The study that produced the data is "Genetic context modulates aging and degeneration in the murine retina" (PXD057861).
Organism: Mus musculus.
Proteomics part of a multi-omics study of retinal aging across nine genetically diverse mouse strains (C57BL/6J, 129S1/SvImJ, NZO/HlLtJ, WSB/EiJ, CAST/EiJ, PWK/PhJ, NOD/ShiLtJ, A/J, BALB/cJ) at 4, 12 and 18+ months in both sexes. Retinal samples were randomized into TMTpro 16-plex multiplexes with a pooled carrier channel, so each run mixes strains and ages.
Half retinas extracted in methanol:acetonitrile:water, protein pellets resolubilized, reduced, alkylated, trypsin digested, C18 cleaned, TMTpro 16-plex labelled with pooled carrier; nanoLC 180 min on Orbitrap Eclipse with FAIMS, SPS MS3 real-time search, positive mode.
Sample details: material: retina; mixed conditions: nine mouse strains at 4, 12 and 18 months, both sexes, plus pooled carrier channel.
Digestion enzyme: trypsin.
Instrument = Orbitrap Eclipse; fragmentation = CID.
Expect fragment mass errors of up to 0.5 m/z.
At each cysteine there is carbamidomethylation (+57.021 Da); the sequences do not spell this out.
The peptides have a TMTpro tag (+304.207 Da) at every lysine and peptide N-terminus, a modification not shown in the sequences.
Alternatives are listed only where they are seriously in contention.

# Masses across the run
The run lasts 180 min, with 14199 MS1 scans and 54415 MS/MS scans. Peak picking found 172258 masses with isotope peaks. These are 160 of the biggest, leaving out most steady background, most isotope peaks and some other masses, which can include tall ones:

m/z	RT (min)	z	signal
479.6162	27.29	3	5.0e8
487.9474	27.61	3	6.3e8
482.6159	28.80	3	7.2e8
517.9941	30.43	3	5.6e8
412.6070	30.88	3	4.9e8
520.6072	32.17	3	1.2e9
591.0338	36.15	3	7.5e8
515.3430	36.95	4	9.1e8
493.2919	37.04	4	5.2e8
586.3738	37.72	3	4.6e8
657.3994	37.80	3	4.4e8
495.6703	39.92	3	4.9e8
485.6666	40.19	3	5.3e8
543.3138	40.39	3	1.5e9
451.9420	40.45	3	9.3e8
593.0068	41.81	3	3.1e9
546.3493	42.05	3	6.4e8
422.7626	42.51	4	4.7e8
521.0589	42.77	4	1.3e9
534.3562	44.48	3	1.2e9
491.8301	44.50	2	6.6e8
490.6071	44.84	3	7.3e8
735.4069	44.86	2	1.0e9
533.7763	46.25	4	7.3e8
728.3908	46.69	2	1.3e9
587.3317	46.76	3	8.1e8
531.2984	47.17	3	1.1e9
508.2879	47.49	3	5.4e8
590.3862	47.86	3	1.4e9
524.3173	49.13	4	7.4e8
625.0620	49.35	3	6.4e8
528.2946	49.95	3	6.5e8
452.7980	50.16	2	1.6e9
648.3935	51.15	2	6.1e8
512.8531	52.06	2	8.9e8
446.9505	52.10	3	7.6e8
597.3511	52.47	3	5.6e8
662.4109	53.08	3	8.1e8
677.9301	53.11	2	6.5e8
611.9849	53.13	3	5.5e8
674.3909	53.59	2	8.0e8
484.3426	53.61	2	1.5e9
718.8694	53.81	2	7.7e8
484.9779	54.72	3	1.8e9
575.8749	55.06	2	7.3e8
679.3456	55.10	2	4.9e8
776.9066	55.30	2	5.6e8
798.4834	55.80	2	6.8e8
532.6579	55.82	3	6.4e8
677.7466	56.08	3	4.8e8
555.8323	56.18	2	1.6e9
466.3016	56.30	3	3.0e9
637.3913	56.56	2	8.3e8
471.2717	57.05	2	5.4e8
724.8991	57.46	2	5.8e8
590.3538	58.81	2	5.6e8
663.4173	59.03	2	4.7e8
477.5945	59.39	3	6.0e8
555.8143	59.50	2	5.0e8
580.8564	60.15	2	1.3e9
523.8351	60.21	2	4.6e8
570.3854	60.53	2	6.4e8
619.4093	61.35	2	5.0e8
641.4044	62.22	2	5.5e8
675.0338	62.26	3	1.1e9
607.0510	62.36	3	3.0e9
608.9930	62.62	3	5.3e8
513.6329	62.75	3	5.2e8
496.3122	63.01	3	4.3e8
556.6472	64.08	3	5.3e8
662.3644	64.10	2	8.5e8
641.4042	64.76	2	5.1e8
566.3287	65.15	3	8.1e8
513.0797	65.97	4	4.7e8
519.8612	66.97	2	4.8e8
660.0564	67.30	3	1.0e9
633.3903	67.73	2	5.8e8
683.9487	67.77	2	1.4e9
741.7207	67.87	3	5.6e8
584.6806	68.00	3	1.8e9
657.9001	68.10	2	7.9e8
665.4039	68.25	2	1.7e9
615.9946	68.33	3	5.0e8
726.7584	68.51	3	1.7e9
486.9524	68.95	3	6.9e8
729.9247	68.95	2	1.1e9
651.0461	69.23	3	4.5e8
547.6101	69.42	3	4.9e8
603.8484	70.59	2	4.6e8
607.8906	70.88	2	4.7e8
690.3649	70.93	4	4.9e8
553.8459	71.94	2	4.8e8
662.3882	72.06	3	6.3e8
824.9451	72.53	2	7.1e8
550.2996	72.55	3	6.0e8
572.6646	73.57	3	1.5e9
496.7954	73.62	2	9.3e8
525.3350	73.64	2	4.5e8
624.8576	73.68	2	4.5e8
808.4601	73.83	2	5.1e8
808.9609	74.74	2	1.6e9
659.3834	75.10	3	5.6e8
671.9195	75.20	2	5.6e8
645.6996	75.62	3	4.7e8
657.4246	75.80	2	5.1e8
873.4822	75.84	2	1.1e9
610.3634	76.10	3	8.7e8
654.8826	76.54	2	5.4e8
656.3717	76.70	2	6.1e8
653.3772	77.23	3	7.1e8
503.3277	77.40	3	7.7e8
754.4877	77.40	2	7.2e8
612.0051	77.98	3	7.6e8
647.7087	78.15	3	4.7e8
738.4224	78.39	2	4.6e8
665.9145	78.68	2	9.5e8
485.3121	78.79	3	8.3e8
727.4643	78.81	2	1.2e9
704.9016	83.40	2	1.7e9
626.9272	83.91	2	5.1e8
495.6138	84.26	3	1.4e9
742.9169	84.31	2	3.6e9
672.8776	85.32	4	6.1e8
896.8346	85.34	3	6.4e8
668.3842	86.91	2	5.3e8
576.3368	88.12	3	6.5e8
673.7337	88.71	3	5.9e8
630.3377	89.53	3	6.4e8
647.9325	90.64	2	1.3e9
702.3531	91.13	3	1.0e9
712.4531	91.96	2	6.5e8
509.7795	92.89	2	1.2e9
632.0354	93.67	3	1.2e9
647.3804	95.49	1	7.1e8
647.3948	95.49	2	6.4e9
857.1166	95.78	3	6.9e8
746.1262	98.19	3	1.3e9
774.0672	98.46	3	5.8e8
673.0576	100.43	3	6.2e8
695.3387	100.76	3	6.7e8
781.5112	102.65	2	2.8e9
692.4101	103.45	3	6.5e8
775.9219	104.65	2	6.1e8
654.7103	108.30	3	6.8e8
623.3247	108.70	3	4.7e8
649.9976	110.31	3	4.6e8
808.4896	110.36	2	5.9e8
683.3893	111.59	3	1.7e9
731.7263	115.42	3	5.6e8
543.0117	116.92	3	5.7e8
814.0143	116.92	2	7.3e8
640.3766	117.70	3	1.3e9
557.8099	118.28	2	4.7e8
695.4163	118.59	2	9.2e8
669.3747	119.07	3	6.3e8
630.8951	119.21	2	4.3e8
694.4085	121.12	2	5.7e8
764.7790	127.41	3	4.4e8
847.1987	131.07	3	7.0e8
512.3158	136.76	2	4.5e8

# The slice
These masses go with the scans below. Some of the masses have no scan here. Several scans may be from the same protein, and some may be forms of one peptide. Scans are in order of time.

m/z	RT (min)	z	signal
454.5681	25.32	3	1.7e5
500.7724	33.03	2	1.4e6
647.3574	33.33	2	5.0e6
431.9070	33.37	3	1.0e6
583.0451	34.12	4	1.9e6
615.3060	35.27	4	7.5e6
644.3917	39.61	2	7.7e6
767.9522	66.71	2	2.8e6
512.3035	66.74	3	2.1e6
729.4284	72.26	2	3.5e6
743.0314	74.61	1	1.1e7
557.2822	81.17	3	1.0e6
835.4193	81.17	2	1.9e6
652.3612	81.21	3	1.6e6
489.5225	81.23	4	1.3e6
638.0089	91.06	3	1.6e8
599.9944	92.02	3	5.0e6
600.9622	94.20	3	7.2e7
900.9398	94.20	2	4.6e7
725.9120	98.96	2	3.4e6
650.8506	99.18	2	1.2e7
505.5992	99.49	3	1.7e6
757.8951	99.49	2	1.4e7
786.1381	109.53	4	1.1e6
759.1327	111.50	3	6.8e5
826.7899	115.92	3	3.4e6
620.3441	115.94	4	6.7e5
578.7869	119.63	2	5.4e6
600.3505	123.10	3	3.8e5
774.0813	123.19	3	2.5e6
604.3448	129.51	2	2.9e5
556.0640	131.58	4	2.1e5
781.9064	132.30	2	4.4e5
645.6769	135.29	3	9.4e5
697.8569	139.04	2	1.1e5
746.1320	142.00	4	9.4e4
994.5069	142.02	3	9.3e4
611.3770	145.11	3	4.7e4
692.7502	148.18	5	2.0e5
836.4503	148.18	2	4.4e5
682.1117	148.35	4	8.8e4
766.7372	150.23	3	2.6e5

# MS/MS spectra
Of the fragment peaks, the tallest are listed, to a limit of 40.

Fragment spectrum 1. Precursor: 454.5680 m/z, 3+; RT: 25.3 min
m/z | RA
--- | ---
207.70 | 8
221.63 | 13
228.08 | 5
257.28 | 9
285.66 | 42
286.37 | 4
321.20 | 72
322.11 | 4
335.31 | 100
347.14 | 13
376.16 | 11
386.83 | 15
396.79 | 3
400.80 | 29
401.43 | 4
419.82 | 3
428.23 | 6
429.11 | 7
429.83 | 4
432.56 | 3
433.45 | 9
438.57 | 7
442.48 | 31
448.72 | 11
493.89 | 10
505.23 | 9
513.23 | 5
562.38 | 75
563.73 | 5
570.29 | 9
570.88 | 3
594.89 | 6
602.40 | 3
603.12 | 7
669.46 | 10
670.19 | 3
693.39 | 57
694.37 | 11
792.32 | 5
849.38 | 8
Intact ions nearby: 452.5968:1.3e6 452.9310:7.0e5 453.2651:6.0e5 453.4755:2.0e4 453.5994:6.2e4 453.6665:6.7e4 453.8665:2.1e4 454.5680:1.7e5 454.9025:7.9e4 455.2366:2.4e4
Assigned peaks:
376.16,y(3) +SNR
505.23,y(4) +E
562.38,y(5) +G
693.39,y(6) +M
347.14,y(6)++
792.32,y(7) +V
396.79,y(7)++
849.38,y(8) +G
442.48,b(1) +H
221.63,b(1)++
513.23,b(2) +A
257.28,b(2)++
570.29,b(3) +G
285.66,b(3)++
669.46,b(4) +V
335.31,b(4)++
400.80,b(5)++ +M
493.89,b(7)++ +GE
448.72,precursor-H2O+++
694.37,y(6) iso1
Putative IDs:
  HAGVMGESNR - 99%

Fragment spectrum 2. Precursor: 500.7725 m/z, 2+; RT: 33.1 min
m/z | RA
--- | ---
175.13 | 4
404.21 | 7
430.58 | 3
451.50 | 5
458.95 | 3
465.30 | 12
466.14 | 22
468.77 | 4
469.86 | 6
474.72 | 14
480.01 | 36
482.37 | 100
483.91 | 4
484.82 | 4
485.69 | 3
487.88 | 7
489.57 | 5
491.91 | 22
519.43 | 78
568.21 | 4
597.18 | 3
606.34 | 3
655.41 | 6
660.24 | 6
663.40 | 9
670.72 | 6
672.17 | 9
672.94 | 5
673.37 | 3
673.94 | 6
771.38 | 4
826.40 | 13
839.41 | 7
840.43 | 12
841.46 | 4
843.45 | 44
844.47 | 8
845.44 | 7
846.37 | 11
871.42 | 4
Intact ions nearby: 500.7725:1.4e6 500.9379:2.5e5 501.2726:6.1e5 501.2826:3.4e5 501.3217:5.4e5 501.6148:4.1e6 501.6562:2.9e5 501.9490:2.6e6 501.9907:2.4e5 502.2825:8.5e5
Assigned peaks: no ion series assigned
Putative IDs: no confident match

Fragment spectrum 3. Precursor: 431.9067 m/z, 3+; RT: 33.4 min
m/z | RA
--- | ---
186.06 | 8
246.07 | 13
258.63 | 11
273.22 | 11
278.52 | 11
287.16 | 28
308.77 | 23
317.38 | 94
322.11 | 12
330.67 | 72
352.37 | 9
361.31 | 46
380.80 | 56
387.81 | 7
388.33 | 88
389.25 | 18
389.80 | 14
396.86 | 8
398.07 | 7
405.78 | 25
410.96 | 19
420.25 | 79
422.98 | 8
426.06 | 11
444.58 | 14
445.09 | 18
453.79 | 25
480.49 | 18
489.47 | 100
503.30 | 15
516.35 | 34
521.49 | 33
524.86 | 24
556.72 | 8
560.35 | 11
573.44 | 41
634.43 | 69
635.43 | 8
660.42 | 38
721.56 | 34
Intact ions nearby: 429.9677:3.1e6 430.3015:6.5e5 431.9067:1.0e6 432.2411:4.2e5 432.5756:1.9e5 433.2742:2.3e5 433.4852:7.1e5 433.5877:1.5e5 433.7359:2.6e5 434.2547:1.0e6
Assigned peaks:
317.38,y(3) +AAR
388.33,y(4) +A
516.35,y(5) +Q
258.63,y(5)++
573.44,y(6) +G
287.16,y(6)++
660.42,y(7) +S
330.67,y(7)++
521.49,b(2) +ES
634.43,b(3) +L
721.56,b(4) +S
389.80,b(5)++ +G
453.79,b(6)++ +Q
489.47,b(7)++ +A
524.86,b(8)++ +A
560.35,b(9)++ +A
503.30,b(2)-H2O
380.80,b(5)-H2O++
445.09,b(6)-H2O++
480.49,b(7)-H2O++
426.06,precursor-H2O+++
389.25,y(4) iso1
635.43,b(3) iso1
Putative IDs:
  ESLSGQAAAR - 99%

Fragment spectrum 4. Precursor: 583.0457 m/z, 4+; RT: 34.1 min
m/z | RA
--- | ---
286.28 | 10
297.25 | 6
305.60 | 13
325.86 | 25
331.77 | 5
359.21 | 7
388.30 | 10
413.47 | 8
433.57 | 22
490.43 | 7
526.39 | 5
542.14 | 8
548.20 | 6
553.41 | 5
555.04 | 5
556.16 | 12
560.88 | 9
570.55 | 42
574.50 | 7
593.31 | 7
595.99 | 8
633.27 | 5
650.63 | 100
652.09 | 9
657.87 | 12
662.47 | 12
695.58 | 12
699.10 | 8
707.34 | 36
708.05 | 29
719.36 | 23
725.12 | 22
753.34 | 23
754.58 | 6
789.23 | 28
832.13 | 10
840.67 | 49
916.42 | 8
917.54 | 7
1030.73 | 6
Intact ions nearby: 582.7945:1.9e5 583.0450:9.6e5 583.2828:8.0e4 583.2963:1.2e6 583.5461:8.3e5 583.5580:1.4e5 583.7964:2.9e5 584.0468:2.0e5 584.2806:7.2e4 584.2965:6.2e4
Assigned peaks:
553.41,y(5)
325.86,y(6)++ +P
542.14,y(7)++ +K
570.55,y(8)++ +G
707.34,y(10)++ +NC
789.23,y(11)++ +Y
633.27,y(13)+++ +CC
433.57,b(1) +Q
593.31,b(2) +C
753.34,b(3) +C
916.42,b(4) +Y
1030.73,b(5) +N
595.99,b(6)++ +C
840.67,b(8)++ +GK
657.87,b(11)+++ +PGH
695.58,b(12)+++ +L
719.36,b(13)+++ +A
650.63,y(6) or y(9)++
Putative IDs:
  QCCYNCGKPGHLAR - 99%

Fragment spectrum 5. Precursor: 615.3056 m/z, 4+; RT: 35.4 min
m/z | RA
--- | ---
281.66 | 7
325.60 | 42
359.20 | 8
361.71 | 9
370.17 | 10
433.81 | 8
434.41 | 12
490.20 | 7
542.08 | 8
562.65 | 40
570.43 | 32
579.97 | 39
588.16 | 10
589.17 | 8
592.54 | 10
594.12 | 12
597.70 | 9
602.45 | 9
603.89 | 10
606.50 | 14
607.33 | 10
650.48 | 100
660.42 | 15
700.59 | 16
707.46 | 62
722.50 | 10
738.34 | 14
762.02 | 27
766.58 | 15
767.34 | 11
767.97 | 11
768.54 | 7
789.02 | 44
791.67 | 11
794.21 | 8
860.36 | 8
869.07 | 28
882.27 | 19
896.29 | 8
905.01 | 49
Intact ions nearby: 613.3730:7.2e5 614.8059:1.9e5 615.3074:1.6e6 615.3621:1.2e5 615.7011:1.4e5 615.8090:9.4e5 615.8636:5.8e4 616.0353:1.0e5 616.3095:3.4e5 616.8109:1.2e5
Against scan 4, the neutral mass is about 129.04 Da heavier. The peaks in common include scan 4's y(7)++, y(8)++, y(10)++ and y(11)++. Moved by the same mass, divided by the ion's charge: scan 4's b(2) to 722.50 (b(3) here), b(6)++ to 660.42 (b(7)++ here), b(8)++ to 905.01 (b(9)++ here).
Assigned peaks:
359.20,y(3) +LAR
650.48,y(6) +PGH
542.08,y(7)++ +K
570.43,y(8)++ +G
707.46,y(10)++ +NC
789.02,y(11)++ +Y
869.07,y(12)++ +C
579.97,y(12)+++
434.41,b(1) +E
722.50,b(3) +QC
660.42,b(7)++
905.01,b(9)++ +GK
896.29,b(9)-H2O++
361.71,y(7)+++ or b(3)++
Putative IDs:
  EQCCYNCGKPGHLAR - 99%

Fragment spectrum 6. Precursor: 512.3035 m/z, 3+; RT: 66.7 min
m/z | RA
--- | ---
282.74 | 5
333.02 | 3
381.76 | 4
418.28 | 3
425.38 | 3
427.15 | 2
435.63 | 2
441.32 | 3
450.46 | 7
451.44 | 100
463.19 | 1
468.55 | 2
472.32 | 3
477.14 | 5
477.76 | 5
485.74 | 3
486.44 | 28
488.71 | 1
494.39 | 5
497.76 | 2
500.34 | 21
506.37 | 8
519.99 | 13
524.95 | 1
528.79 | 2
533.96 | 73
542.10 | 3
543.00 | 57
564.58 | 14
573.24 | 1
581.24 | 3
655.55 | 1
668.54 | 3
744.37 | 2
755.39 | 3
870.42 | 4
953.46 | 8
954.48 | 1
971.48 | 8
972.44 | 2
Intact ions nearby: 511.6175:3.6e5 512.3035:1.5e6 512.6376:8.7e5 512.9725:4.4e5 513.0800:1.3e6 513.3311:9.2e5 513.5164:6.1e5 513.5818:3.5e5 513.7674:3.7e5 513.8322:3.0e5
Assigned peaks:
451.44,y(1) +K
564.58,y(2) +I
282.74,y(2)++
418.28,b(1) +I
581.24,b(2) +Y
668.54,b(3) +S
755.39,b(4) +S
870.42,b(5) +D
971.48,b(6) +T
486.44,b(6)++
543.00,b(7)++ +I
381.76,y(4)-H2O++
425.38,y(5)-H2O++
953.46,b(6)-H2O
533.96,b(7)-H2O++
972.44,b(6) iso1
Putative IDs:
  IYSSDTIK - 99%

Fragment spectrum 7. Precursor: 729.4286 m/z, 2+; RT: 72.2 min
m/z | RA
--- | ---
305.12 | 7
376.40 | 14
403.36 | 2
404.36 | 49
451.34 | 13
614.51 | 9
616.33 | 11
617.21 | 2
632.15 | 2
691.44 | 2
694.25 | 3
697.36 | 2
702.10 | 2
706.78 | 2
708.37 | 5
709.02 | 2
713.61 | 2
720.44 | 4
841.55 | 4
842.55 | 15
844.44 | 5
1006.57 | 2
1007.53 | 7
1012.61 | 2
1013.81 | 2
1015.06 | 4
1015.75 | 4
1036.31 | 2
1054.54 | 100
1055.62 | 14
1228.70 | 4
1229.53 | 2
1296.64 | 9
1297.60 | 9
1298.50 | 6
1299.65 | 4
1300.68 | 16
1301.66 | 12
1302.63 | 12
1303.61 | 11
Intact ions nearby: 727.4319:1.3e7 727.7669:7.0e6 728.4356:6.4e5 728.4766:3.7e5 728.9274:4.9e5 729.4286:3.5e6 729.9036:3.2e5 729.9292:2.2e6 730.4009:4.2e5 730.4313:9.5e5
Assigned peaks:
451.34,y(1) +K
614.51,y(2) +Y
842.55,y(4) +DI
1054.54,y(6) +PD
404.36,b(1) +V
616.33,b(3) +PD
844.44,b(5) +DI
1007.53,b(6) +Y
376.40,a(1)
720.44,precursor-H2O++
617.21,b(3) iso1
1055.62,y(6) iso1
Putative IDs:
  VPDDIYK - 60%

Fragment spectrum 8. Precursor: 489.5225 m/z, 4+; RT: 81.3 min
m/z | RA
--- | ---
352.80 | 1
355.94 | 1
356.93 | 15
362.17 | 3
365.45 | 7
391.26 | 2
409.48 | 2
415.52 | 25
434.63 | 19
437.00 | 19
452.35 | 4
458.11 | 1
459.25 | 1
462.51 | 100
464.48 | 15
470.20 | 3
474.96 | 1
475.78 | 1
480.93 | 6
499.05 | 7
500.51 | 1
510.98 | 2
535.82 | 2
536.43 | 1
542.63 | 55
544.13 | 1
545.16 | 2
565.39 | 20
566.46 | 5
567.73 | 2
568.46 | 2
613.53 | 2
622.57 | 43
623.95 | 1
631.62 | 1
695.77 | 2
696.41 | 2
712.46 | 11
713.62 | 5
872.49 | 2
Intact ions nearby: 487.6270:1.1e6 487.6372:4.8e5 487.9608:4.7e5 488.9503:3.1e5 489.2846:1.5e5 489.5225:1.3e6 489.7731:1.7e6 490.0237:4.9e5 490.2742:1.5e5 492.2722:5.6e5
Assigned peaks:
434.63,y(4)++
499.05,y(5)++ +E
542.63,y(6)++ +S
622.57,y(7)++ +C
415.52,y(7)+++
464.48,y(8)+++ +F
452.35,b(1) +F
565.39,b(2) +L
712.46,b(3) +F
356.93,b(3)++
437.00,b(4)++ +C
613.53,y(7)-H2O++
535.82,b(6)-H2O++
566.46,b(2) iso1
713.62,b(3) iso1
Putative IDs:
  FLFCSEYRPK - 99%

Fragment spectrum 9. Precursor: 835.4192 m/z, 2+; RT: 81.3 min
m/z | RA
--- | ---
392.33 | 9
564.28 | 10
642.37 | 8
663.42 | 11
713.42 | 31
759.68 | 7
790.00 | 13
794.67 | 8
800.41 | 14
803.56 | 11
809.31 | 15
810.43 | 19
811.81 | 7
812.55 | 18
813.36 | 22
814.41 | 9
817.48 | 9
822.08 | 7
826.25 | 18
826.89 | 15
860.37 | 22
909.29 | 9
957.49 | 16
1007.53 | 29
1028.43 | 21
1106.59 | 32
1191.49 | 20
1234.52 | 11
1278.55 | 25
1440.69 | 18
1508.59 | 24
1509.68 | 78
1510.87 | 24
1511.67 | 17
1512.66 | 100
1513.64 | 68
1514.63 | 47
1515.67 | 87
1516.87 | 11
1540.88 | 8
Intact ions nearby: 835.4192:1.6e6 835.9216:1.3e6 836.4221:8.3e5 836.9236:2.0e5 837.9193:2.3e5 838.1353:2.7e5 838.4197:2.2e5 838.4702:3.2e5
Assigned peaks:
564.28,y(4)
663.42,y(5) +V
810.43,y(6) +F
957.49,y(7) +F
1028.43,y(8) +A
1191.49,y(9) +Y
1278.55,y(10) +S
392.33,b(1) +S
642.37,b(3) +SY
713.42,b(4) +A
860.37,b(5) +F
1007.53,b(6) +F
1106.59,b(7) +V
1234.52,b(8) +Q
826.25,precursor-H2O++
Putative IDs:
  SSYAFFVQTCR - 99%

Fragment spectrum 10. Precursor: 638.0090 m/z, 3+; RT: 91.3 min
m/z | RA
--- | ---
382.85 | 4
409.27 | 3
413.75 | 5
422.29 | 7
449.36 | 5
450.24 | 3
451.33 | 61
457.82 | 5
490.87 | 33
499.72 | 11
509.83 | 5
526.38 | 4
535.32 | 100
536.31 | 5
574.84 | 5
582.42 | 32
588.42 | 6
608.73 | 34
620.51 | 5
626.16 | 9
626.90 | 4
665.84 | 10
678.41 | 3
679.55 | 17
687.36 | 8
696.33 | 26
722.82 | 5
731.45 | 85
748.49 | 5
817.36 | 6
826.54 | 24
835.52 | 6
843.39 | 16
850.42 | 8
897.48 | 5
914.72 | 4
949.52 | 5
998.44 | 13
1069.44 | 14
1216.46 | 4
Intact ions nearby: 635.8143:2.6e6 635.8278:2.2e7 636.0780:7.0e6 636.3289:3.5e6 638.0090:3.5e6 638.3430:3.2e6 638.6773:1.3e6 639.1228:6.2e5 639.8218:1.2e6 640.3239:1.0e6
Assigned peaks:
451.33,y(1) +K
582.42,y(2) +M
696.33,y(3) +N
843.39,y(4) +F
422.29,y(4)++
457.82,y(5)++ +A
748.49,b(4)
835.52,b(5) +S
998.44,b(6) +Y
499.72,b(6)++
1069.44,b(7) +A
535.32,b(7)++
1216.46,b(8) +F
608.73,b(8)++
665.84,b(9)++ +N
731.45,b(10)++ +M
678.41,y(3)-H2O
826.54,y(4)-NH3
897.48,y(5)-NH3
817.36,b(5)-H2O
409.27,b(5)-H2O++
490.87,b(6)-H2O++
526.38,b(7)-H2O++
Putative IDs:
  NSLESYAFNMK - 99%

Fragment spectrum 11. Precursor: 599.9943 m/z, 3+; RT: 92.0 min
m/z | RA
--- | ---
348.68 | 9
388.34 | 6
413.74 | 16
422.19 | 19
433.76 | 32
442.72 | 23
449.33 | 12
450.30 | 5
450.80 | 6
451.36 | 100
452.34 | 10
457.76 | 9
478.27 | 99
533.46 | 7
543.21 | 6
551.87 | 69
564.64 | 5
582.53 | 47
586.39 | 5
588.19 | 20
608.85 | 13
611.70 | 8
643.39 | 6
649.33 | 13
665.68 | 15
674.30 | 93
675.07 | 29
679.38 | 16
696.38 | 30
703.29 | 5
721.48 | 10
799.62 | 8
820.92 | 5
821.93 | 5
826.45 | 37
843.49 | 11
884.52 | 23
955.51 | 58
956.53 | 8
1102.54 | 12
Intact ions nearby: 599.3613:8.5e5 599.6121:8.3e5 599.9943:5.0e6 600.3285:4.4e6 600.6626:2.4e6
Against scan 10, this peptide measures about 114.04 Da lighter. Shared peaks include scan 10's y(1), y(2), y(3), y(4), y(4)++ and y(5)++. Shifted by that mass, divided by the ion's charge: scan 10's b(5) to 721.48 (b(4) here), b(6) to 884.52 (b(5) here), b(6)++ to 442.72 (b(5)++ here), b(7) to 955.51 (b(6) here), b(7)++ to 478.27 (b(6)++ here).
Assigned peaks:
451.36,y(1) +K
582.53,y(2) +M
696.38,y(3) +N
348.68,y(3)++
843.49,y(4) +F
422.19,y(4)++
457.76,y(5)++ +A
721.48,b(4)
884.52,b(5) +Y
442.72,b(5)++
955.51,b(6) +A
478.27,b(6)++
1102.54,b(7) +F
551.87,b(7)++
608.85,b(8)++ +N
674.30,b(9)++ +M
679.38,y(3)-NH3
826.45,y(4)-NH3
433.76,b(5)-H2O++
452.34,y(1) iso1
956.53,b(6) iso1
Putative IDs:
  SLESYAFNMK - 99%

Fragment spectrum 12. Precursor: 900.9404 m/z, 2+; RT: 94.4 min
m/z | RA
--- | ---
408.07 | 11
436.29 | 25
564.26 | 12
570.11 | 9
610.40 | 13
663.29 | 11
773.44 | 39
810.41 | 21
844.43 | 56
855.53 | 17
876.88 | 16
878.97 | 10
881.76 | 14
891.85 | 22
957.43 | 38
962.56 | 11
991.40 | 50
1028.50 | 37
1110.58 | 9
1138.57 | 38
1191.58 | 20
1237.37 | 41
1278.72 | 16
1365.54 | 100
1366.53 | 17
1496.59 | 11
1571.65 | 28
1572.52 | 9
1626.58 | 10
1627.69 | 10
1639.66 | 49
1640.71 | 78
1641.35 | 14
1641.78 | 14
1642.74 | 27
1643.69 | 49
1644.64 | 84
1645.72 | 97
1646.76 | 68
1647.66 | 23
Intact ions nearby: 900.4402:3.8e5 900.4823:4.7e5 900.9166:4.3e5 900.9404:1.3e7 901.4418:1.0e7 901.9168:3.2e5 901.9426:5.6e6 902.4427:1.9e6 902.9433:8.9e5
Against scan 9, the neutral mass is about 131.04 Da heavier. Shared peaks include scan 9's y(4), y(5), y(6), y(7), y(8), y(9) and y(10). Shifted by that mass: scan 9's b(3) to 773.44 (b(4) here), b(4) to 844.43 (b(5) here), b(5) to 991.40 (b(6) here), b(6) to 1138.57 (b(7) here).
Assigned peaks:
564.26,y(4)
663.29,y(5) +V
810.41,y(6) +F
957.43,y(7) +F
1028.50,y(8) +A
1191.58,y(9) +Y
1278.72,y(10) +S
1365.54,y(11) +S
610.40,b(3) +MSS
773.44,b(4) +Y
844.43,b(5) +A
991.40,b(6) +F
1138.57,b(7) +F
1110.58,a(7)
436.29,b(1) or y(3)
891.85,precursor-H2O++
1366.53,y(11) iso1
Putative IDs:
  MSSYAFFVQTCR - 98%

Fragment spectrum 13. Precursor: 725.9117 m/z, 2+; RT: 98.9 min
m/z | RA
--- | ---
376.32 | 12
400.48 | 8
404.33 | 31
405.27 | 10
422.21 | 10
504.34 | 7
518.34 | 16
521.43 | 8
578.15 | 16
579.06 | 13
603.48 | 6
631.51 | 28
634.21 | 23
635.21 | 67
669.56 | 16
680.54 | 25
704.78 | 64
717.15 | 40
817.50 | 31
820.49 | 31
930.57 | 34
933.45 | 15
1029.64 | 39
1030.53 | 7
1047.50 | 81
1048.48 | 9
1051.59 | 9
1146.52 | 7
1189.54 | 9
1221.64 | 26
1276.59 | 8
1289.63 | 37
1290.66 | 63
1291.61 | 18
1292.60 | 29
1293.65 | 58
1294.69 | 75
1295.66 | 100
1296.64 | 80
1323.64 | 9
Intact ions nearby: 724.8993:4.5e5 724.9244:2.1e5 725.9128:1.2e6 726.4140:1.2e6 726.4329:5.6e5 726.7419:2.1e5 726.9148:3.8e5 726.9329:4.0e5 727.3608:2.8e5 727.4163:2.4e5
Assigned peaks:
422.21,y(3) +CSR
521.43,y(4) +V
634.21,y(5) +L
820.49,y(6) +W
933.45,y(7) +L
1047.50,y(8) +N
404.33,b(1) +V
518.34,b(2) +N
631.51,b(3) +L
817.50,b(4) +W
930.57,b(5) +L
1029.64,b(6) +V
1189.54,b(7) +C
1276.59,b(8) +S
504.34,y(4)-NH3
376.32,a(1)
603.48,a(3)
717.15,precursor-H2O++
405.27,b(1) iso1
1048.48,y(8) iso1
Putative IDs:
  VNLWLVCSR - 99%

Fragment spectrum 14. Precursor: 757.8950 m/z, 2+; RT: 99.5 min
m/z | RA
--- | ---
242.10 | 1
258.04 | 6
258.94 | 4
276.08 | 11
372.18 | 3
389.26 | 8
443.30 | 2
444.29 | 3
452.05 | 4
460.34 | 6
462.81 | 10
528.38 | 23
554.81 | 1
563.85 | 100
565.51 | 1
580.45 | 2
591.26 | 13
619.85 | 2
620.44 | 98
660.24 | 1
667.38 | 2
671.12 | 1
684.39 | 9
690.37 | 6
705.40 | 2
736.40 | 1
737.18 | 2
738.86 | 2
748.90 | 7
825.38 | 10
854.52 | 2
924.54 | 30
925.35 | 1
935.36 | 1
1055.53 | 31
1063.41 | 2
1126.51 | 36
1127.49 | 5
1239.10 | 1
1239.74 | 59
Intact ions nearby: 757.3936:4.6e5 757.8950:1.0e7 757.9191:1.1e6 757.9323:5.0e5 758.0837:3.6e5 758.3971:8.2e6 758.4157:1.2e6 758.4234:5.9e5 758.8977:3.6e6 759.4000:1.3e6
Assigned peaks:
276.08,y(2) +QE
389.26,y(3) +L
460.34,y(4) +A
591.26,y(5) +M
690.37,y(6) +V
1063.41,y(10)
452.05,b(1) +F
825.38,b(5)
924.54,b(6) +V
1055.53,b(7) +M
1126.51,b(8) +A
1239.74,b(9) +L
258.04,y(2)-H2O
372.18,y(3)-NH3
748.90,precursor-H2O++
925.35,b(6) iso1
1127.49,b(8) iso1
Putative IDs:
  FQSSAVMALQE - 99%

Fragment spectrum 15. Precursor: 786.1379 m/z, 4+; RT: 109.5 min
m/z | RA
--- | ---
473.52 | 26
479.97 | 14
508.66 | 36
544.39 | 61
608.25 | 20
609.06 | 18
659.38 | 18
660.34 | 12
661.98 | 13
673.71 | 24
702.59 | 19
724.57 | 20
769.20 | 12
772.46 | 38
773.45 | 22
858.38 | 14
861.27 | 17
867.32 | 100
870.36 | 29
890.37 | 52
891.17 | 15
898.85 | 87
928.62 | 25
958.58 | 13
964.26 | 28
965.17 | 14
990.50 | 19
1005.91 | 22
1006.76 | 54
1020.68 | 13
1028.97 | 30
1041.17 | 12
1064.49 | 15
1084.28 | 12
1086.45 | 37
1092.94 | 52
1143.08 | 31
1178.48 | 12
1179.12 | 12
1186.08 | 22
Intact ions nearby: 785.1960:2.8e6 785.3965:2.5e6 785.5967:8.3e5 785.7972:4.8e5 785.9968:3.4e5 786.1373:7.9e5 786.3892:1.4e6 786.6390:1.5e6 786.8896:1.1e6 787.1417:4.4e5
Assigned peaks:
544.39,y(5)
858.38,y(8) +ANE
870.36,y(16)++
898.85,y(17)++ +G
964.26,y(18)++ +M
1064.49,y(20)++ +AE
1092.94,y(21)++ +G
659.38,b(3) +PAW
772.46,b(4) +L
958.58,b(5) +W
1005.91,b(16)++
1178.48,b(19)++ +CIA
473.52,y(4) or b(2)
1086.45,b(17)++ or b(7)
773.45,b(4) iso1
Putative IDs:
  PAWLWGAEMGANEHGVCIANEAINAR - 99%

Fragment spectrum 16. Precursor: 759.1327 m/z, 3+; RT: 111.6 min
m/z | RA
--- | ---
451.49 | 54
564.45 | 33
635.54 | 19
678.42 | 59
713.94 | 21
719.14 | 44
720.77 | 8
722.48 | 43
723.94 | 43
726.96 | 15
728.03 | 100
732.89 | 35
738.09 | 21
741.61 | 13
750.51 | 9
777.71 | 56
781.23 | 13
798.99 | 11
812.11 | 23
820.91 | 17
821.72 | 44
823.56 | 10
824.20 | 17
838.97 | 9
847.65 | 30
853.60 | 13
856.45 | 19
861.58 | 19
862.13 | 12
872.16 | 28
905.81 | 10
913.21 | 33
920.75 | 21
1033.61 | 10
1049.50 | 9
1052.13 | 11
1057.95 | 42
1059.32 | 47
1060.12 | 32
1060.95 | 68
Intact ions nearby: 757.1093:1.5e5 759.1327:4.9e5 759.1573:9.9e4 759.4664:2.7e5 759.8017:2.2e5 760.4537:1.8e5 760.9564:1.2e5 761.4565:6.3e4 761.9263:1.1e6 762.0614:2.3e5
Assigned peaks:
451.49,y(1) +K
564.45,y(2) +L
635.54,y(3) +A
722.48,y(4) +S
821.72,y(5) +V
920.75,y(6) +V
872.16,y(10)++
678.42,b(6)++
728.03,b(7)++ +V
777.71,b(8)++ +V
856.45,b(10)++ +SA
913.21,b(11)++ +L
812.11,b(9)-H2O++
Putative IDs:
  LDKFNEVVSALK - 99%

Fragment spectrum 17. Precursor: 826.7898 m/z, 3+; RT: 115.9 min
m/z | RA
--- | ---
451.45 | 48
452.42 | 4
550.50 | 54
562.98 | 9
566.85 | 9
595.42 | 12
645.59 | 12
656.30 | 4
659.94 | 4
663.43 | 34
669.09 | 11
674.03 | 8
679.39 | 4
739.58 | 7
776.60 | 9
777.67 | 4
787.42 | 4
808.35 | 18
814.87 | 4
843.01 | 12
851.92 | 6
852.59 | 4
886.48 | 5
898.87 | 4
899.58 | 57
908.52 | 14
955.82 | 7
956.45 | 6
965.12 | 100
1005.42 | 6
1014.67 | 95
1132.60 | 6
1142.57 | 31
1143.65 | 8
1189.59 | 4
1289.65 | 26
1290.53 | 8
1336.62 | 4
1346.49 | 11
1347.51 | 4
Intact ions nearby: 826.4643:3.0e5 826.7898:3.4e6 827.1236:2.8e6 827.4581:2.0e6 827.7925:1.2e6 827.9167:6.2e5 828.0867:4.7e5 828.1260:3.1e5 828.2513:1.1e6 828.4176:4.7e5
Assigned peaks:
451.45,y(1) +K
550.50,y(2) +V
663.43,y(3) +L
776.60,y(4) +L
1132.60,y(8)
566.85,y(8)++
1189.59,y(9) +G
595.42,y(9)++
669.09,y(10)++ +F
956.45,b(5)
1142.57,b(7) +SV
1289.65,b(8) +F
645.59,b(8)++
674.03,b(9)++ +G
808.35,b(12)++ +PDG
851.92,b(13)++ +S
908.52,b(14)++ +L
965.12,b(15)++ +L
1014.67,b(16)++ +V
659.94,y(10)-H2O++
843.01,b(13)-H2O++
899.58,b(14)-H2O++
452.42,y(1) iso1
777.67,y(4) iso1
1143.65,b(7) iso1
1290.53,b(8) iso1
Putative IDs:
  LYNTCSVFGPDGSLLVK - 99%

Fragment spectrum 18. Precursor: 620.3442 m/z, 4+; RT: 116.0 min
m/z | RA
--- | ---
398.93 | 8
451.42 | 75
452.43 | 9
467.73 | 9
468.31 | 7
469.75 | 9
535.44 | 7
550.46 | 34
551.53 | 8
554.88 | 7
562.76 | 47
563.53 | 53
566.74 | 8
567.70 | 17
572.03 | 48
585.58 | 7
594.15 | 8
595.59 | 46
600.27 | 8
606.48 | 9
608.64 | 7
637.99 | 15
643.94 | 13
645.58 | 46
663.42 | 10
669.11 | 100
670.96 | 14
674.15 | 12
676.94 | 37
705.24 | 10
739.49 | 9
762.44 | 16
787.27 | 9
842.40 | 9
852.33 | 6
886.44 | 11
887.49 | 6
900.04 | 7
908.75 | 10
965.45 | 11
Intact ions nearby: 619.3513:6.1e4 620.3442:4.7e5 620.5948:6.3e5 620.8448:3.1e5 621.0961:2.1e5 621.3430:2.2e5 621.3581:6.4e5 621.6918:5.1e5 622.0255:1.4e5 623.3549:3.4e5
Same neutral mass as scan 17, in a different charge state and at about the same time. The peaks in common include scan 17's b(14)++, b(15)++, y(1), y(2), y(3), y(8)++, y(9)++ and y(10)++.
Assigned peaks:
451.42,y(1) +K
550.46,y(2) +V
663.42,y(3) +L
566.74,y(8)++
595.59,y(9)++ +G
669.11,y(10)++ +F
762.44,y(12)++ +SV
842.40,y(13)++ +C
572.03,b(7)++
645.58,b(8)++ +F
674.15,b(9)++ +G
852.33,b(13)++
908.75,b(14)++ +L
965.45,b(15)++ +L
452.43,y(1) iso1
551.53,y(2) iso1
Putative IDs:
  LYNTCSVFGPDGSLLVK - 99%

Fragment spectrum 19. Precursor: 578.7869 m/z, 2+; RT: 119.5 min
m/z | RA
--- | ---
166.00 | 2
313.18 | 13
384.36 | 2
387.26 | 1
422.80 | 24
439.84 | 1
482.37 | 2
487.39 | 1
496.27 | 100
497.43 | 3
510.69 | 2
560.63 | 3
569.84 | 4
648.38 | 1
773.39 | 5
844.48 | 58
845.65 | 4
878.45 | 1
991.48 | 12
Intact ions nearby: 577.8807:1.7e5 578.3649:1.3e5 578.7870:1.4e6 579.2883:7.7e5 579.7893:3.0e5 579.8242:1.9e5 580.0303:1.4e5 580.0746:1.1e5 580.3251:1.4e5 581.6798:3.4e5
Against scan 12, this peptide measures about 644.31 Da lighter. The peaks in common include scan 12's b(4), b(5) and b(6). Moved by the same mass: scan 12's y(7) to 313.18 (y(2) here).
Assigned peaks:
313.18,y(2) +FF
773.39,b(4)
844.48,b(5) +A
991.48,b(6) +F
569.84,precursor-H2O++
845.65,b(5) iso1
Putative IDs:
  MSSYAFF - 98%

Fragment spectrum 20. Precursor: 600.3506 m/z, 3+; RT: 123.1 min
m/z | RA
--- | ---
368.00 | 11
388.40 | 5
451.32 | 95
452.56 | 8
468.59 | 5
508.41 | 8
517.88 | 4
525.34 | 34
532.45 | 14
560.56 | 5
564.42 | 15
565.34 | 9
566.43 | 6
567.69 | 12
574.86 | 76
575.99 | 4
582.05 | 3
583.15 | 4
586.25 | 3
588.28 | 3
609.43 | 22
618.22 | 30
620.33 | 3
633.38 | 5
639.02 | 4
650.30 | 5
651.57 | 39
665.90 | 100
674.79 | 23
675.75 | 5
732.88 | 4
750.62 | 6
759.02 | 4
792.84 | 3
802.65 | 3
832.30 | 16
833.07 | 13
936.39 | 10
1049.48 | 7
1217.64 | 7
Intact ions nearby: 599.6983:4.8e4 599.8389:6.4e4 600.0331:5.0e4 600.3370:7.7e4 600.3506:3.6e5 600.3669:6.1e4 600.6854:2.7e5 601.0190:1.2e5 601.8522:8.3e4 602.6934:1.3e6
Assigned peaks:
451.32,y(1) +K
564.42,y(2) +L
651.57,y(3) +S
750.62,y(4) +V
936.39,b(5)
1049.48,b(6) +L
525.34,b(6)++
574.86,b(7)++ +V
618.22,b(8)++ +S
674.79,b(9)++ +L
633.38,y(3)-H2O
1217.64,b(8)-H2O
609.43,b(8)-H2O++
665.90,b(9)-H2O++
Putative IDs:
  CGWLDLVSLK - 99%

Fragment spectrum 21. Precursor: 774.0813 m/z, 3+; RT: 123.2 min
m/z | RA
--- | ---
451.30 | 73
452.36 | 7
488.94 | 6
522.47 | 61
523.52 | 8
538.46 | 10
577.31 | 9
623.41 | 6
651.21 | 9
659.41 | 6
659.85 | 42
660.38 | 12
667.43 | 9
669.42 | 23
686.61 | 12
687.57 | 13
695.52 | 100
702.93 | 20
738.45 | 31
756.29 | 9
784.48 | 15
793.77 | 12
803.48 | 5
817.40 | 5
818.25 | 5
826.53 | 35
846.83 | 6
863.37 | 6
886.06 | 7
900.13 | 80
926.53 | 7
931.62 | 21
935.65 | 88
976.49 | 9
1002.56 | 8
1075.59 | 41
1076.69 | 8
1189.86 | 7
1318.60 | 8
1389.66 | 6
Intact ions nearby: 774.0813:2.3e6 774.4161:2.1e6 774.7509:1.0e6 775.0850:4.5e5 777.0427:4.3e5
Assigned peaks:
451.30,y(1) +K
522.47,y(2) +A
669.42,y(3) +F
784.48,y(4) +D
931.62,y(5) +F
1002.56,y(6) +A
623.41,y(8)++ +NE
863.37,b(6)
976.49,b(7) +L
488.94,b(7)++
1075.59,b(8) +V
538.46,b(8)++
1318.60,b(10) +NE
659.85,b(10)++
1389.66,b(11) +A
695.52,b(11)++
826.53,b(13)++ +FD
900.13,b(14)++ +F
935.65,b(15)++ +A
686.61,b(11)-H2O++
817.40,b(13)-H2O++
926.53,b(15)-H2O++
452.36,y(1) iso1
523.52,y(2) iso1
1076.69,b(8) iso1
Putative IDs:
  ALGSDDLVNEAFDFAK - 99%

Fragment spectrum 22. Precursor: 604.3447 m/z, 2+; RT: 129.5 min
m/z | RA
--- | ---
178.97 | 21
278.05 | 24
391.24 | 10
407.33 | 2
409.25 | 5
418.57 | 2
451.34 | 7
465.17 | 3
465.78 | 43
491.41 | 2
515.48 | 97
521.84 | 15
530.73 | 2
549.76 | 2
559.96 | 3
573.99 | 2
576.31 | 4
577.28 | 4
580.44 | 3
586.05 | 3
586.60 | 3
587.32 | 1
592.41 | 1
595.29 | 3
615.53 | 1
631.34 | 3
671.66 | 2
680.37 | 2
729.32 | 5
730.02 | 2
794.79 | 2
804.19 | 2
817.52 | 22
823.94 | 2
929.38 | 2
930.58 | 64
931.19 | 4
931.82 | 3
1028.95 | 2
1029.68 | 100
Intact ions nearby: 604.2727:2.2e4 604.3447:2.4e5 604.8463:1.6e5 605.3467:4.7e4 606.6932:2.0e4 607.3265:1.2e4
Relative to scan 13, the neutral mass is about 243.13 Da lighter. Recurring here: scan 13's b(3), b(4), b(5) and b(6). Moved by the same mass: scan 13's y(3) to 178.97 (y(1) here), y(4) to 278.05 (y(2) here), y(5) to 391.24 (y(3) here), y(6) to 577.28 (y(4) here).
Assigned peaks:
178.97,y(1) +C
278.05,y(2) +V
391.24,y(3) +L
577.28,y(4) +W
631.34,b(3) +VNL
817.52,b(4) +W
930.58,b(5) +L
1029.68,b(6) +V
595.29,precursor-H2O++
Putative IDs:
  VNLWLVC - 99%

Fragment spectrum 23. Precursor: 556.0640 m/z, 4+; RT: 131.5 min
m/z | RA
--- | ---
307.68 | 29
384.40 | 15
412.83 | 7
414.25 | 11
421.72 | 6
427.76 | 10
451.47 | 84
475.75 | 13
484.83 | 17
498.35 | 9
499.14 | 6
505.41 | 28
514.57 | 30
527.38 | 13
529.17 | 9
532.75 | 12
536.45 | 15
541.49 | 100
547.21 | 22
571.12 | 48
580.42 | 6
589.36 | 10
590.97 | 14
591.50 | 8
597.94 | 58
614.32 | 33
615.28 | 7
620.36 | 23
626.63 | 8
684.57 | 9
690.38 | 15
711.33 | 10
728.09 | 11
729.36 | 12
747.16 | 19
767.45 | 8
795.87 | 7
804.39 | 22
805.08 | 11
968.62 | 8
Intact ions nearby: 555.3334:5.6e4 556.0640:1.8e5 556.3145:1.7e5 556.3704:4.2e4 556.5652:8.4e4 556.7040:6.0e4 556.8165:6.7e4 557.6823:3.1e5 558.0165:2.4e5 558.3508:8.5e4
Assigned peaks:
451.47,y(1) +K
614.32,y(2) +Y
307.68,y(2)++
729.36,y(3) +D
421.72,y(4)++ +L
514.57,y(6)++ +GQ
571.12,y(7)++ +I
684.57,y(9)++ +NL
728.09,y(10)++ +S
620.36,b(3) +DSI
767.45,b(4) +F
968.62,b(6) +SN
541.49,b(7)++ +L
597.94,b(8)++ +I
626.63,b(9)++ +G
690.38,b(10)++ +Q
747.16,b(11)++ +L
804.39,b(12)++ +D
711.33,y(3)-H2O
615.28,y(2) iso1
Putative IDs:
  DSIFSNLIGQLDYK - 99%

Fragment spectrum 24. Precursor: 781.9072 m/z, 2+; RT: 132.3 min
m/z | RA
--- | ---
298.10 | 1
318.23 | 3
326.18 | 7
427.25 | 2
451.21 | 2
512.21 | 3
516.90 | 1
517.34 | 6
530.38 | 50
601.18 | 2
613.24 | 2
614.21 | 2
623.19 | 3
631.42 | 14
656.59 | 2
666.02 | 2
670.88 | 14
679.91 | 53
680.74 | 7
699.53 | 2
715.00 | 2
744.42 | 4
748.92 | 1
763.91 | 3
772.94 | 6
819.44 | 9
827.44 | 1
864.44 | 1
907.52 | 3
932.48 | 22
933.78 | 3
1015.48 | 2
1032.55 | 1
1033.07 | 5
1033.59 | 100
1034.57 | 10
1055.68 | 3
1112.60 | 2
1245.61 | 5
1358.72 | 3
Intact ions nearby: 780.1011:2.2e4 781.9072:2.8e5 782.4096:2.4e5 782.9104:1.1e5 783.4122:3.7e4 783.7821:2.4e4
Assigned peaks:
318.23,y(2) +LW
530.38,y(4) +PD
631.42,y(5) +T
744.42,y(6) +L
907.52,y(7) +Y
819.44,b(4)
932.48,b(5) +L
1033.59,b(6) +T
1245.61,b(8) +PD
1358.72,b(9) +L
512.21,y(4)-H2O
1015.48,b(6)-H2O
1112.60,b(7)-H2O
772.94,precursor-H2O++
1034.57,b(6) iso1
Putative IDs:
  TYSYLTPDLW - 99%

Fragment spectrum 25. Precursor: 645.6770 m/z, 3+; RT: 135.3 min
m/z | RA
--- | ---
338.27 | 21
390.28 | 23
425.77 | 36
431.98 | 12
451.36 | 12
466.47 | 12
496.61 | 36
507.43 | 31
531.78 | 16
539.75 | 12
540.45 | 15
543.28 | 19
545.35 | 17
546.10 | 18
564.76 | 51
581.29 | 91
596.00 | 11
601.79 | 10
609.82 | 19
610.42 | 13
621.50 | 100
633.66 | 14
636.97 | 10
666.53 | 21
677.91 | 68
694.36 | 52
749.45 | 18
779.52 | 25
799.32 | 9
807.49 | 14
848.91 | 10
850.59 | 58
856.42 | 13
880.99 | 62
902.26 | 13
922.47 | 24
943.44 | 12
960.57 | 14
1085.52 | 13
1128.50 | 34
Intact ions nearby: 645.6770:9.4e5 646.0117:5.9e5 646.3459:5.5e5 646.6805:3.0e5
Assigned peaks:
338.27,y(2) +YR
581.29,y(4) +DQ
694.36,y(5) +L
807.49,y(6) +I
922.47,y(7) +D
1085.52,y(8) +Y
543.28,y(8)++
666.53,b(3) +VDF
779.52,b(4) +L
850.59,b(5) +A
425.77,b(5)++
507.43,b(6)++ +Y
1128.50,b(7) +D
564.76,b(7)++
621.50,b(8)++ +I
677.91,b(9)++ +L
880.99,b(12)++ +DQY
Putative IDs:
  VDFLAYDILDQYR - 99%

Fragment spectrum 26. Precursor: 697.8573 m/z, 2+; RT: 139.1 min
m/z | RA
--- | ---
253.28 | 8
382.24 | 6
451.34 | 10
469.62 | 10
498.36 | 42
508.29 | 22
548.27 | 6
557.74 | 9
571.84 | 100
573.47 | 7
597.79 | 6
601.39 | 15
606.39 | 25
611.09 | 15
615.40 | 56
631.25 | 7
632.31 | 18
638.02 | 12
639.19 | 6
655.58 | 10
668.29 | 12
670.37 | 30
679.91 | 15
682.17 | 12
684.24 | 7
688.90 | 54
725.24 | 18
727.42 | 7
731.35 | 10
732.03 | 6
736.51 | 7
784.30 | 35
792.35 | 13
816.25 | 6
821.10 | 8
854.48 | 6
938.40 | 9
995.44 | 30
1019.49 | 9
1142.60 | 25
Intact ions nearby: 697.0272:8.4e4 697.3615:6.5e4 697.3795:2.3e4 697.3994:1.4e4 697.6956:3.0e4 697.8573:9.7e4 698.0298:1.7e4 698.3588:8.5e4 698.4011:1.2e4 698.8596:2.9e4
Assigned peaks:
253.28,y(2) +SF
611.09,y(6)
668.29,y(7) +G
725.24,y(8) +G
1019.49,y(10) +FF
670.37,b(3) +AFF
727.42,b(4) +G
784.30,b(5) +G
938.40,b(7) +PG
995.44,b(8) +G
1142.60,b(9) +F
382.24,y(3)-H2O
854.48,y(9)-H2O
688.90,precursor-H2O++
Putative IDs:
  AFFGGPGGFSF - 99%

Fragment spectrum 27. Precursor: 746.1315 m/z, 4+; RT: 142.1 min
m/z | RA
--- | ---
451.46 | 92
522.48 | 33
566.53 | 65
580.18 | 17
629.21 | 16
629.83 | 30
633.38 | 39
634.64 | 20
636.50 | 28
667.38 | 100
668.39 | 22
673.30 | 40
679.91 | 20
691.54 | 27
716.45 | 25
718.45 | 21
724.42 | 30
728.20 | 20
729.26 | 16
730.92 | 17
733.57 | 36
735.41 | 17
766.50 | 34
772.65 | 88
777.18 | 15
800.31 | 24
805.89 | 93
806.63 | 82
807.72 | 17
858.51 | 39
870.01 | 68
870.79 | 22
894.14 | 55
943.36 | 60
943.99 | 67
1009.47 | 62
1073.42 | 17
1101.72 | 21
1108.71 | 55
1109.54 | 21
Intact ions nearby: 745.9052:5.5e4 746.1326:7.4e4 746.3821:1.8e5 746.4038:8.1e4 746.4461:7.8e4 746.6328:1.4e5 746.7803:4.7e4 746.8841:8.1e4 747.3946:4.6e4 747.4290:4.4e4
Assigned peaks:
451.46,y(1) +K
566.53,y(2) +D
667.38,y(3) +T
766.50,y(4) +V
691.54,b(9)++
805.89,b(11)++ +LD
870.01,b(12)++ +E
943.36,b(13)++ +F
1009.47,b(14)++ +M
1073.42,b(15)++ +Q
1108.71,b(16)++ +A
735.41,y(10)-H2O++
718.45,a(4)
668.39,y(3) iso1
Putative IDs:
  VRGEEYDDLLDEFMQAVTDK - 99%

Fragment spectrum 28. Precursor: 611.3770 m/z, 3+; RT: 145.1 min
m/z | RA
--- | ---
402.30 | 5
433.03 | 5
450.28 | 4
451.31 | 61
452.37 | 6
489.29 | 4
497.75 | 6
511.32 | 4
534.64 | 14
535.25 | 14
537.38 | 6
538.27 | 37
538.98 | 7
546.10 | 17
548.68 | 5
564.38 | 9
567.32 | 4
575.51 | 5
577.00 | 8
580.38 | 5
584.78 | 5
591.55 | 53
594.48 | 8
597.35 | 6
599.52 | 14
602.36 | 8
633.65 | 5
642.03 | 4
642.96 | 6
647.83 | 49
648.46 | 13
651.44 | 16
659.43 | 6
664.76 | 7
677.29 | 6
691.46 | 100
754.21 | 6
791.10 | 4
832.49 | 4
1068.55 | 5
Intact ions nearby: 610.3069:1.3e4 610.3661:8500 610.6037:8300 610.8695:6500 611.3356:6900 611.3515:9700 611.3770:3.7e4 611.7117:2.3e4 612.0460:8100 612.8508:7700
Assigned peaks:
451.31,y(1) +K
538.27,y(2) +S
651.44,y(3) +L
1068.55,b(7)
534.64,b(7)++
591.55,b(8)++ +I
647.83,b(9)++ +L
691.46,b(10)++ +S
452.37,y(1) iso1
Putative IDs:
  AFFLLDGILSK - 90%

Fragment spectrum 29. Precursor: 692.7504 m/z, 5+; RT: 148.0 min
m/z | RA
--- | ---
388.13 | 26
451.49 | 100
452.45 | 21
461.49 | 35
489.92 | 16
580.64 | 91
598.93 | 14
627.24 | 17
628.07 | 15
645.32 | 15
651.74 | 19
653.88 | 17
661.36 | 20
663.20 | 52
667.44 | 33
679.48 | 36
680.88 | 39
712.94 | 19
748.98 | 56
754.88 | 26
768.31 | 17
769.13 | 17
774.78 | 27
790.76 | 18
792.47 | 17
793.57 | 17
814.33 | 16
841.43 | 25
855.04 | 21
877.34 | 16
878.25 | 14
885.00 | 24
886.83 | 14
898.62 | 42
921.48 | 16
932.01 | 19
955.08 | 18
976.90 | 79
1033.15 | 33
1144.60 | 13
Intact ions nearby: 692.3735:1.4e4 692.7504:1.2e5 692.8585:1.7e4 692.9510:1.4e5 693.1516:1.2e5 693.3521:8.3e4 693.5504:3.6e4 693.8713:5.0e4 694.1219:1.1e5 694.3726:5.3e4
Assigned peaks:
451.49,y(1) +K
580.64,y(2) +E
667.44,y(3) +S
768.31,y(4) +T
598.93,y(8)++
663.20,y(9)++ +Q
790.76,y(12)++ +ALA
679.48,b(4)
792.47,b(5) +L
921.48,b(6) +E
461.49,b(6)++
877.34,b(13)++
976.90,b(15)++ +QA
1033.15,b(16)++ +L
452.45,y(1) iso1
Putative IDs:
  TEGSLEGCLDCLLQALAQNNAETSEK - 90%

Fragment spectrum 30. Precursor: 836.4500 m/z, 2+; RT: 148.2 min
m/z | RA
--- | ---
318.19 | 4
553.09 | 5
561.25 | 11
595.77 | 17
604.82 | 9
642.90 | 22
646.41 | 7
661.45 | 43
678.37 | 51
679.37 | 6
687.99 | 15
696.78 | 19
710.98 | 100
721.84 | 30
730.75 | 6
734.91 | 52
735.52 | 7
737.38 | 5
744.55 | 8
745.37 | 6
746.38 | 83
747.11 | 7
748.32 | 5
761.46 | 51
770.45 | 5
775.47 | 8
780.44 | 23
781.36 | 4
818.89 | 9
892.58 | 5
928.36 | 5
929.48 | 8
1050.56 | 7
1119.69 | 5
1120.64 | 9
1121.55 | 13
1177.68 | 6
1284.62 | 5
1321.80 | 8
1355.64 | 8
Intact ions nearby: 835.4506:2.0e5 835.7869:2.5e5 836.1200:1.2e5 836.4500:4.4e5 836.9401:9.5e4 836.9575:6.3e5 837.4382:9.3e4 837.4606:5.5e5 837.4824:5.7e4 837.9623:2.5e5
Assigned peaks:
553.09,y(6)
928.36,y(9) +FDL
744.55,b(4)
1119.69,b(7) +FDL
Putative IDs:
  NVLIFDLGGGTFD - 35%

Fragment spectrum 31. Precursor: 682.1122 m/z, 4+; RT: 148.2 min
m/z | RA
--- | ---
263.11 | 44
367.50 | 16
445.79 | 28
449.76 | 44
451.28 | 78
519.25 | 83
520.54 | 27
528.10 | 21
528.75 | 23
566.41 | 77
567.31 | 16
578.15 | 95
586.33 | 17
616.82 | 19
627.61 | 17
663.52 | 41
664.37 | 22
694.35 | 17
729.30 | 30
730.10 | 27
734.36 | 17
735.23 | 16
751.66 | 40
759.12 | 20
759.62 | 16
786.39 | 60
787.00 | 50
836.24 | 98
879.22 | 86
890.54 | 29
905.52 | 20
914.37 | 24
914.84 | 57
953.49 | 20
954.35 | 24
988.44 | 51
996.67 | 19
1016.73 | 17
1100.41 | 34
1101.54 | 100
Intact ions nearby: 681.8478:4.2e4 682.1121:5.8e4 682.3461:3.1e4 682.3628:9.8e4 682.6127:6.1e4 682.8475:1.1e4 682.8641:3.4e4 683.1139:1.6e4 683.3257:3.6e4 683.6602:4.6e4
Assigned peaks:
451.28,y(1) +K
566.41,y(2) +D
694.35,y(3) +Q
751.66,y(4) +G
449.76,y(5)++ +F
627.61,y(9)++
729.30,y(11)++ +GF
836.24,y(13)++ +VN
953.49,y(15)++ +SF
996.67,y(16)++ +S
734.36,b(4)
879.22,b(14)++
914.84,b(15)++ +A
988.44,b(16)++ +F
1016.73,b(17)++ +G
890.54,b(6)-H2O
905.52,b(15)-H2O++
578.15,y(8)++ or b(8)++
663.52,b(3) or b(10)++
786.39,y(12)++ or b(12)++
567.31,y(2) iso1
Putative IDs:
  MNLASSFVNGFVNAAFGQDK - 99%

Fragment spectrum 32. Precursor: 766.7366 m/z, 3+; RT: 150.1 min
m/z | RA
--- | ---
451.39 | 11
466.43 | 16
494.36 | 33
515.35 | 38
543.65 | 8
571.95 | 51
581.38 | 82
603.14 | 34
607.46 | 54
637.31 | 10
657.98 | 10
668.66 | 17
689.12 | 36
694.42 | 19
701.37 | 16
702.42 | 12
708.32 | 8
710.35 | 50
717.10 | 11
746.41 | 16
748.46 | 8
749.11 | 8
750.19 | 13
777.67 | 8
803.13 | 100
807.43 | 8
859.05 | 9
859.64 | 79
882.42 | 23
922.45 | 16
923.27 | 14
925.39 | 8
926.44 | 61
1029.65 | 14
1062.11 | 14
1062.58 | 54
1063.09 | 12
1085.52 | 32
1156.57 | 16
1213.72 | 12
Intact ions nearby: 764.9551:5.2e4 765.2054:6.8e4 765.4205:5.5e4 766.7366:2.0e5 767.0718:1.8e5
Compared with scan 25, the neutral mass is about 363.18 Da heavier. Shared peaks include scan 25's y(4), y(5), y(6), y(7), y(8) and y(8)++. Shifted by that mass, divided by the ion's charge: that scan's b(3) to 1029.65 (b(6) here), b(5) to 1213.72 (b(8) here), b(5)++ to 607.46 (b(8)++ here), b(6)++ to 689.12 (b(9)++ here), b(7)++ to 746.41 (b(10)++ here).
Assigned peaks:
466.43,y(3) +QYR
581.38,y(4) +D
694.42,y(5) +L
807.43,y(6) +I
922.45,y(7) +D
1085.52,y(8) +Y
543.65,y(8)++
1156.57,y(9) +A
882.42,b(5)
1029.65,b(6) +F
1213.72,b(8) +LA
607.46,b(8)++
689.12,b(9)++ +Y
746.41,b(10)++ +D
803.13,b(11)++ +I
859.64,b(12)++ +L
1062.58,b(15)++ +DQY
Putative IDs:
  VTYVDFLAYDILDQYR - 99%

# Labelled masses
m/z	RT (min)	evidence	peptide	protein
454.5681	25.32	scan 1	HAGVMGESNR	Rap1gds1
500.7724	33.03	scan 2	no label	-
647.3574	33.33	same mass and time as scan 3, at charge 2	ESLSGQAAAR	Uqcrfs1
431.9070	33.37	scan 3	ESLSGQAAAR	Uqcrfs1
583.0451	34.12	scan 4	QCCYNCGKPGHLAR	Cnbp
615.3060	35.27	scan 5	EQCCYNCGKPGHLAR	Cnbp
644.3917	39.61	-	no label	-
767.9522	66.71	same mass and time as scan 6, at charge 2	IYSSDTIK	Myo6
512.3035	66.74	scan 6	IYSSDTIK	Myo6
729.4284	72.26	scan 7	VPDDIYK (uncertain)	Psmd2, if the peptide is right
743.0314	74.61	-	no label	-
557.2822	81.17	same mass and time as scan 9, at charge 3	SSYAFFVQTCR	Hmgb1 (or a close relative)
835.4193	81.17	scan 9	SSYAFFVQTCR	Hmgb1 (or a close relative)
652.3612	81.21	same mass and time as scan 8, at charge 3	FLFCSEYRPK	Hmgb1
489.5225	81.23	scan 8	FLFCSEYRPK	Hmgb1
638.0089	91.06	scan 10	NSLESYAFNMK	Hspa8
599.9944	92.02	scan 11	SLESYAFNMK	Hspa8
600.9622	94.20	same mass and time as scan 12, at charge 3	MSSYAFFVQTCR	Hmgb1 (or a close relative)
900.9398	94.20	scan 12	MSSYAFFVQTCR	Hmgb1 (or a close relative)
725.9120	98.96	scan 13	VNLWLVCSR	Myo6
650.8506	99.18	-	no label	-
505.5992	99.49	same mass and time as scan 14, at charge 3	FQSSAVMALQE	H3c2 (or a close relative)
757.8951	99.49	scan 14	FQSSAVMALQE	H3c2 (or a close relative)
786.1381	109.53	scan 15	PAWLWGAEMGANEHGVCIANEAINAR	Scrn1
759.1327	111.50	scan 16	LDKFNEVVSALK	Myo6
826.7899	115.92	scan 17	LYNTCSVFGPDGSLLVK	Nit2
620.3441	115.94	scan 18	LYNTCSVFGPDGSLLVK	Nit2
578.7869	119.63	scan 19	MSSYAFF	Hmgb1 (or a close relative)
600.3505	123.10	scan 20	CGWLDLVSLK	Adss2
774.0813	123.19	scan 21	ALGSDDLVNEAFDFAK	Rorb
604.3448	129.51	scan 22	VNLWLVC	Myo6
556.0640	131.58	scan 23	DSIFSNLIGQLDYK	Hadha
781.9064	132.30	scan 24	TYSYLTPDLW	Rps2
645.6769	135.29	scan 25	VDFLAYDILDQYR	Gstm1 (or a close relative)
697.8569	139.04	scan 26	AFFGGPGGFSF	Dnajc7
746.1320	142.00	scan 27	VRGEEYDDLLDEFMQAVTDK	Me3
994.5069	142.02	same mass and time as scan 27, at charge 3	VRGEEYDDLLDEFMQAVTDK	Me3
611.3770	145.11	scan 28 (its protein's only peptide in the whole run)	AFFLLDGILSK	Met (rests on one peptide)
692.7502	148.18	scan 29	TEGSLEGCLDCLLQALAQNNAETSEK	Rap1gds1
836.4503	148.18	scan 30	NVLIFDLGGGTFD (only a guess)	Hspa8 (or a close relative), if the peptide is right
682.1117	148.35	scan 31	MNLASSFVNGFVNAAFGQDK	Psmd2
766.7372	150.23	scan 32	VTYVDFLAYDILDQYR	Gstm1 (or a close relative)

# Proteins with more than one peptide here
- Scans 1 and 29: 2 peptides of Rap1 GTPase-GDP dissociation stimulator 1 (Rap1gds1, E9Q912). These scans cover residues 19-44 and 459-468 of its 607 residues.
- Scans 4 and 5: 2 peptides of CCHC-type zinc finger nucleic acid binding protein (Cnbp, P53996). These scans cover residues 96-110 of its 178 residues.
- Scans 6, 13, 16 and 22: 4 peptides of Unconventional myosin-VI (Myo6, Q64331). These scans cover residues 106-113, 784-792 and 850-861 of its 1262 residues.
- Scans 8, 9, 12 and 19: 4 peptides of High mobility group protein B1 (Hmgb1, P63158). These scans cover residues 13-24 and 103-112 of its 215 residues. 3 of the peptides could also come from a close relative.
- Scans 10 and 11: 2 peptides of Heat shock cognate 71 kDa protein (Hspa8, P63017). These scans cover residues 540-550 of its 646 residues. Scan 30 may belong here too.
- Scans 25 and 32: 2 peptides of Glutathione S-transferase Mu 1 (Gstm1, P10649). These scans cover residues 153-168 of its 218 residues. Each could also come from a close relative.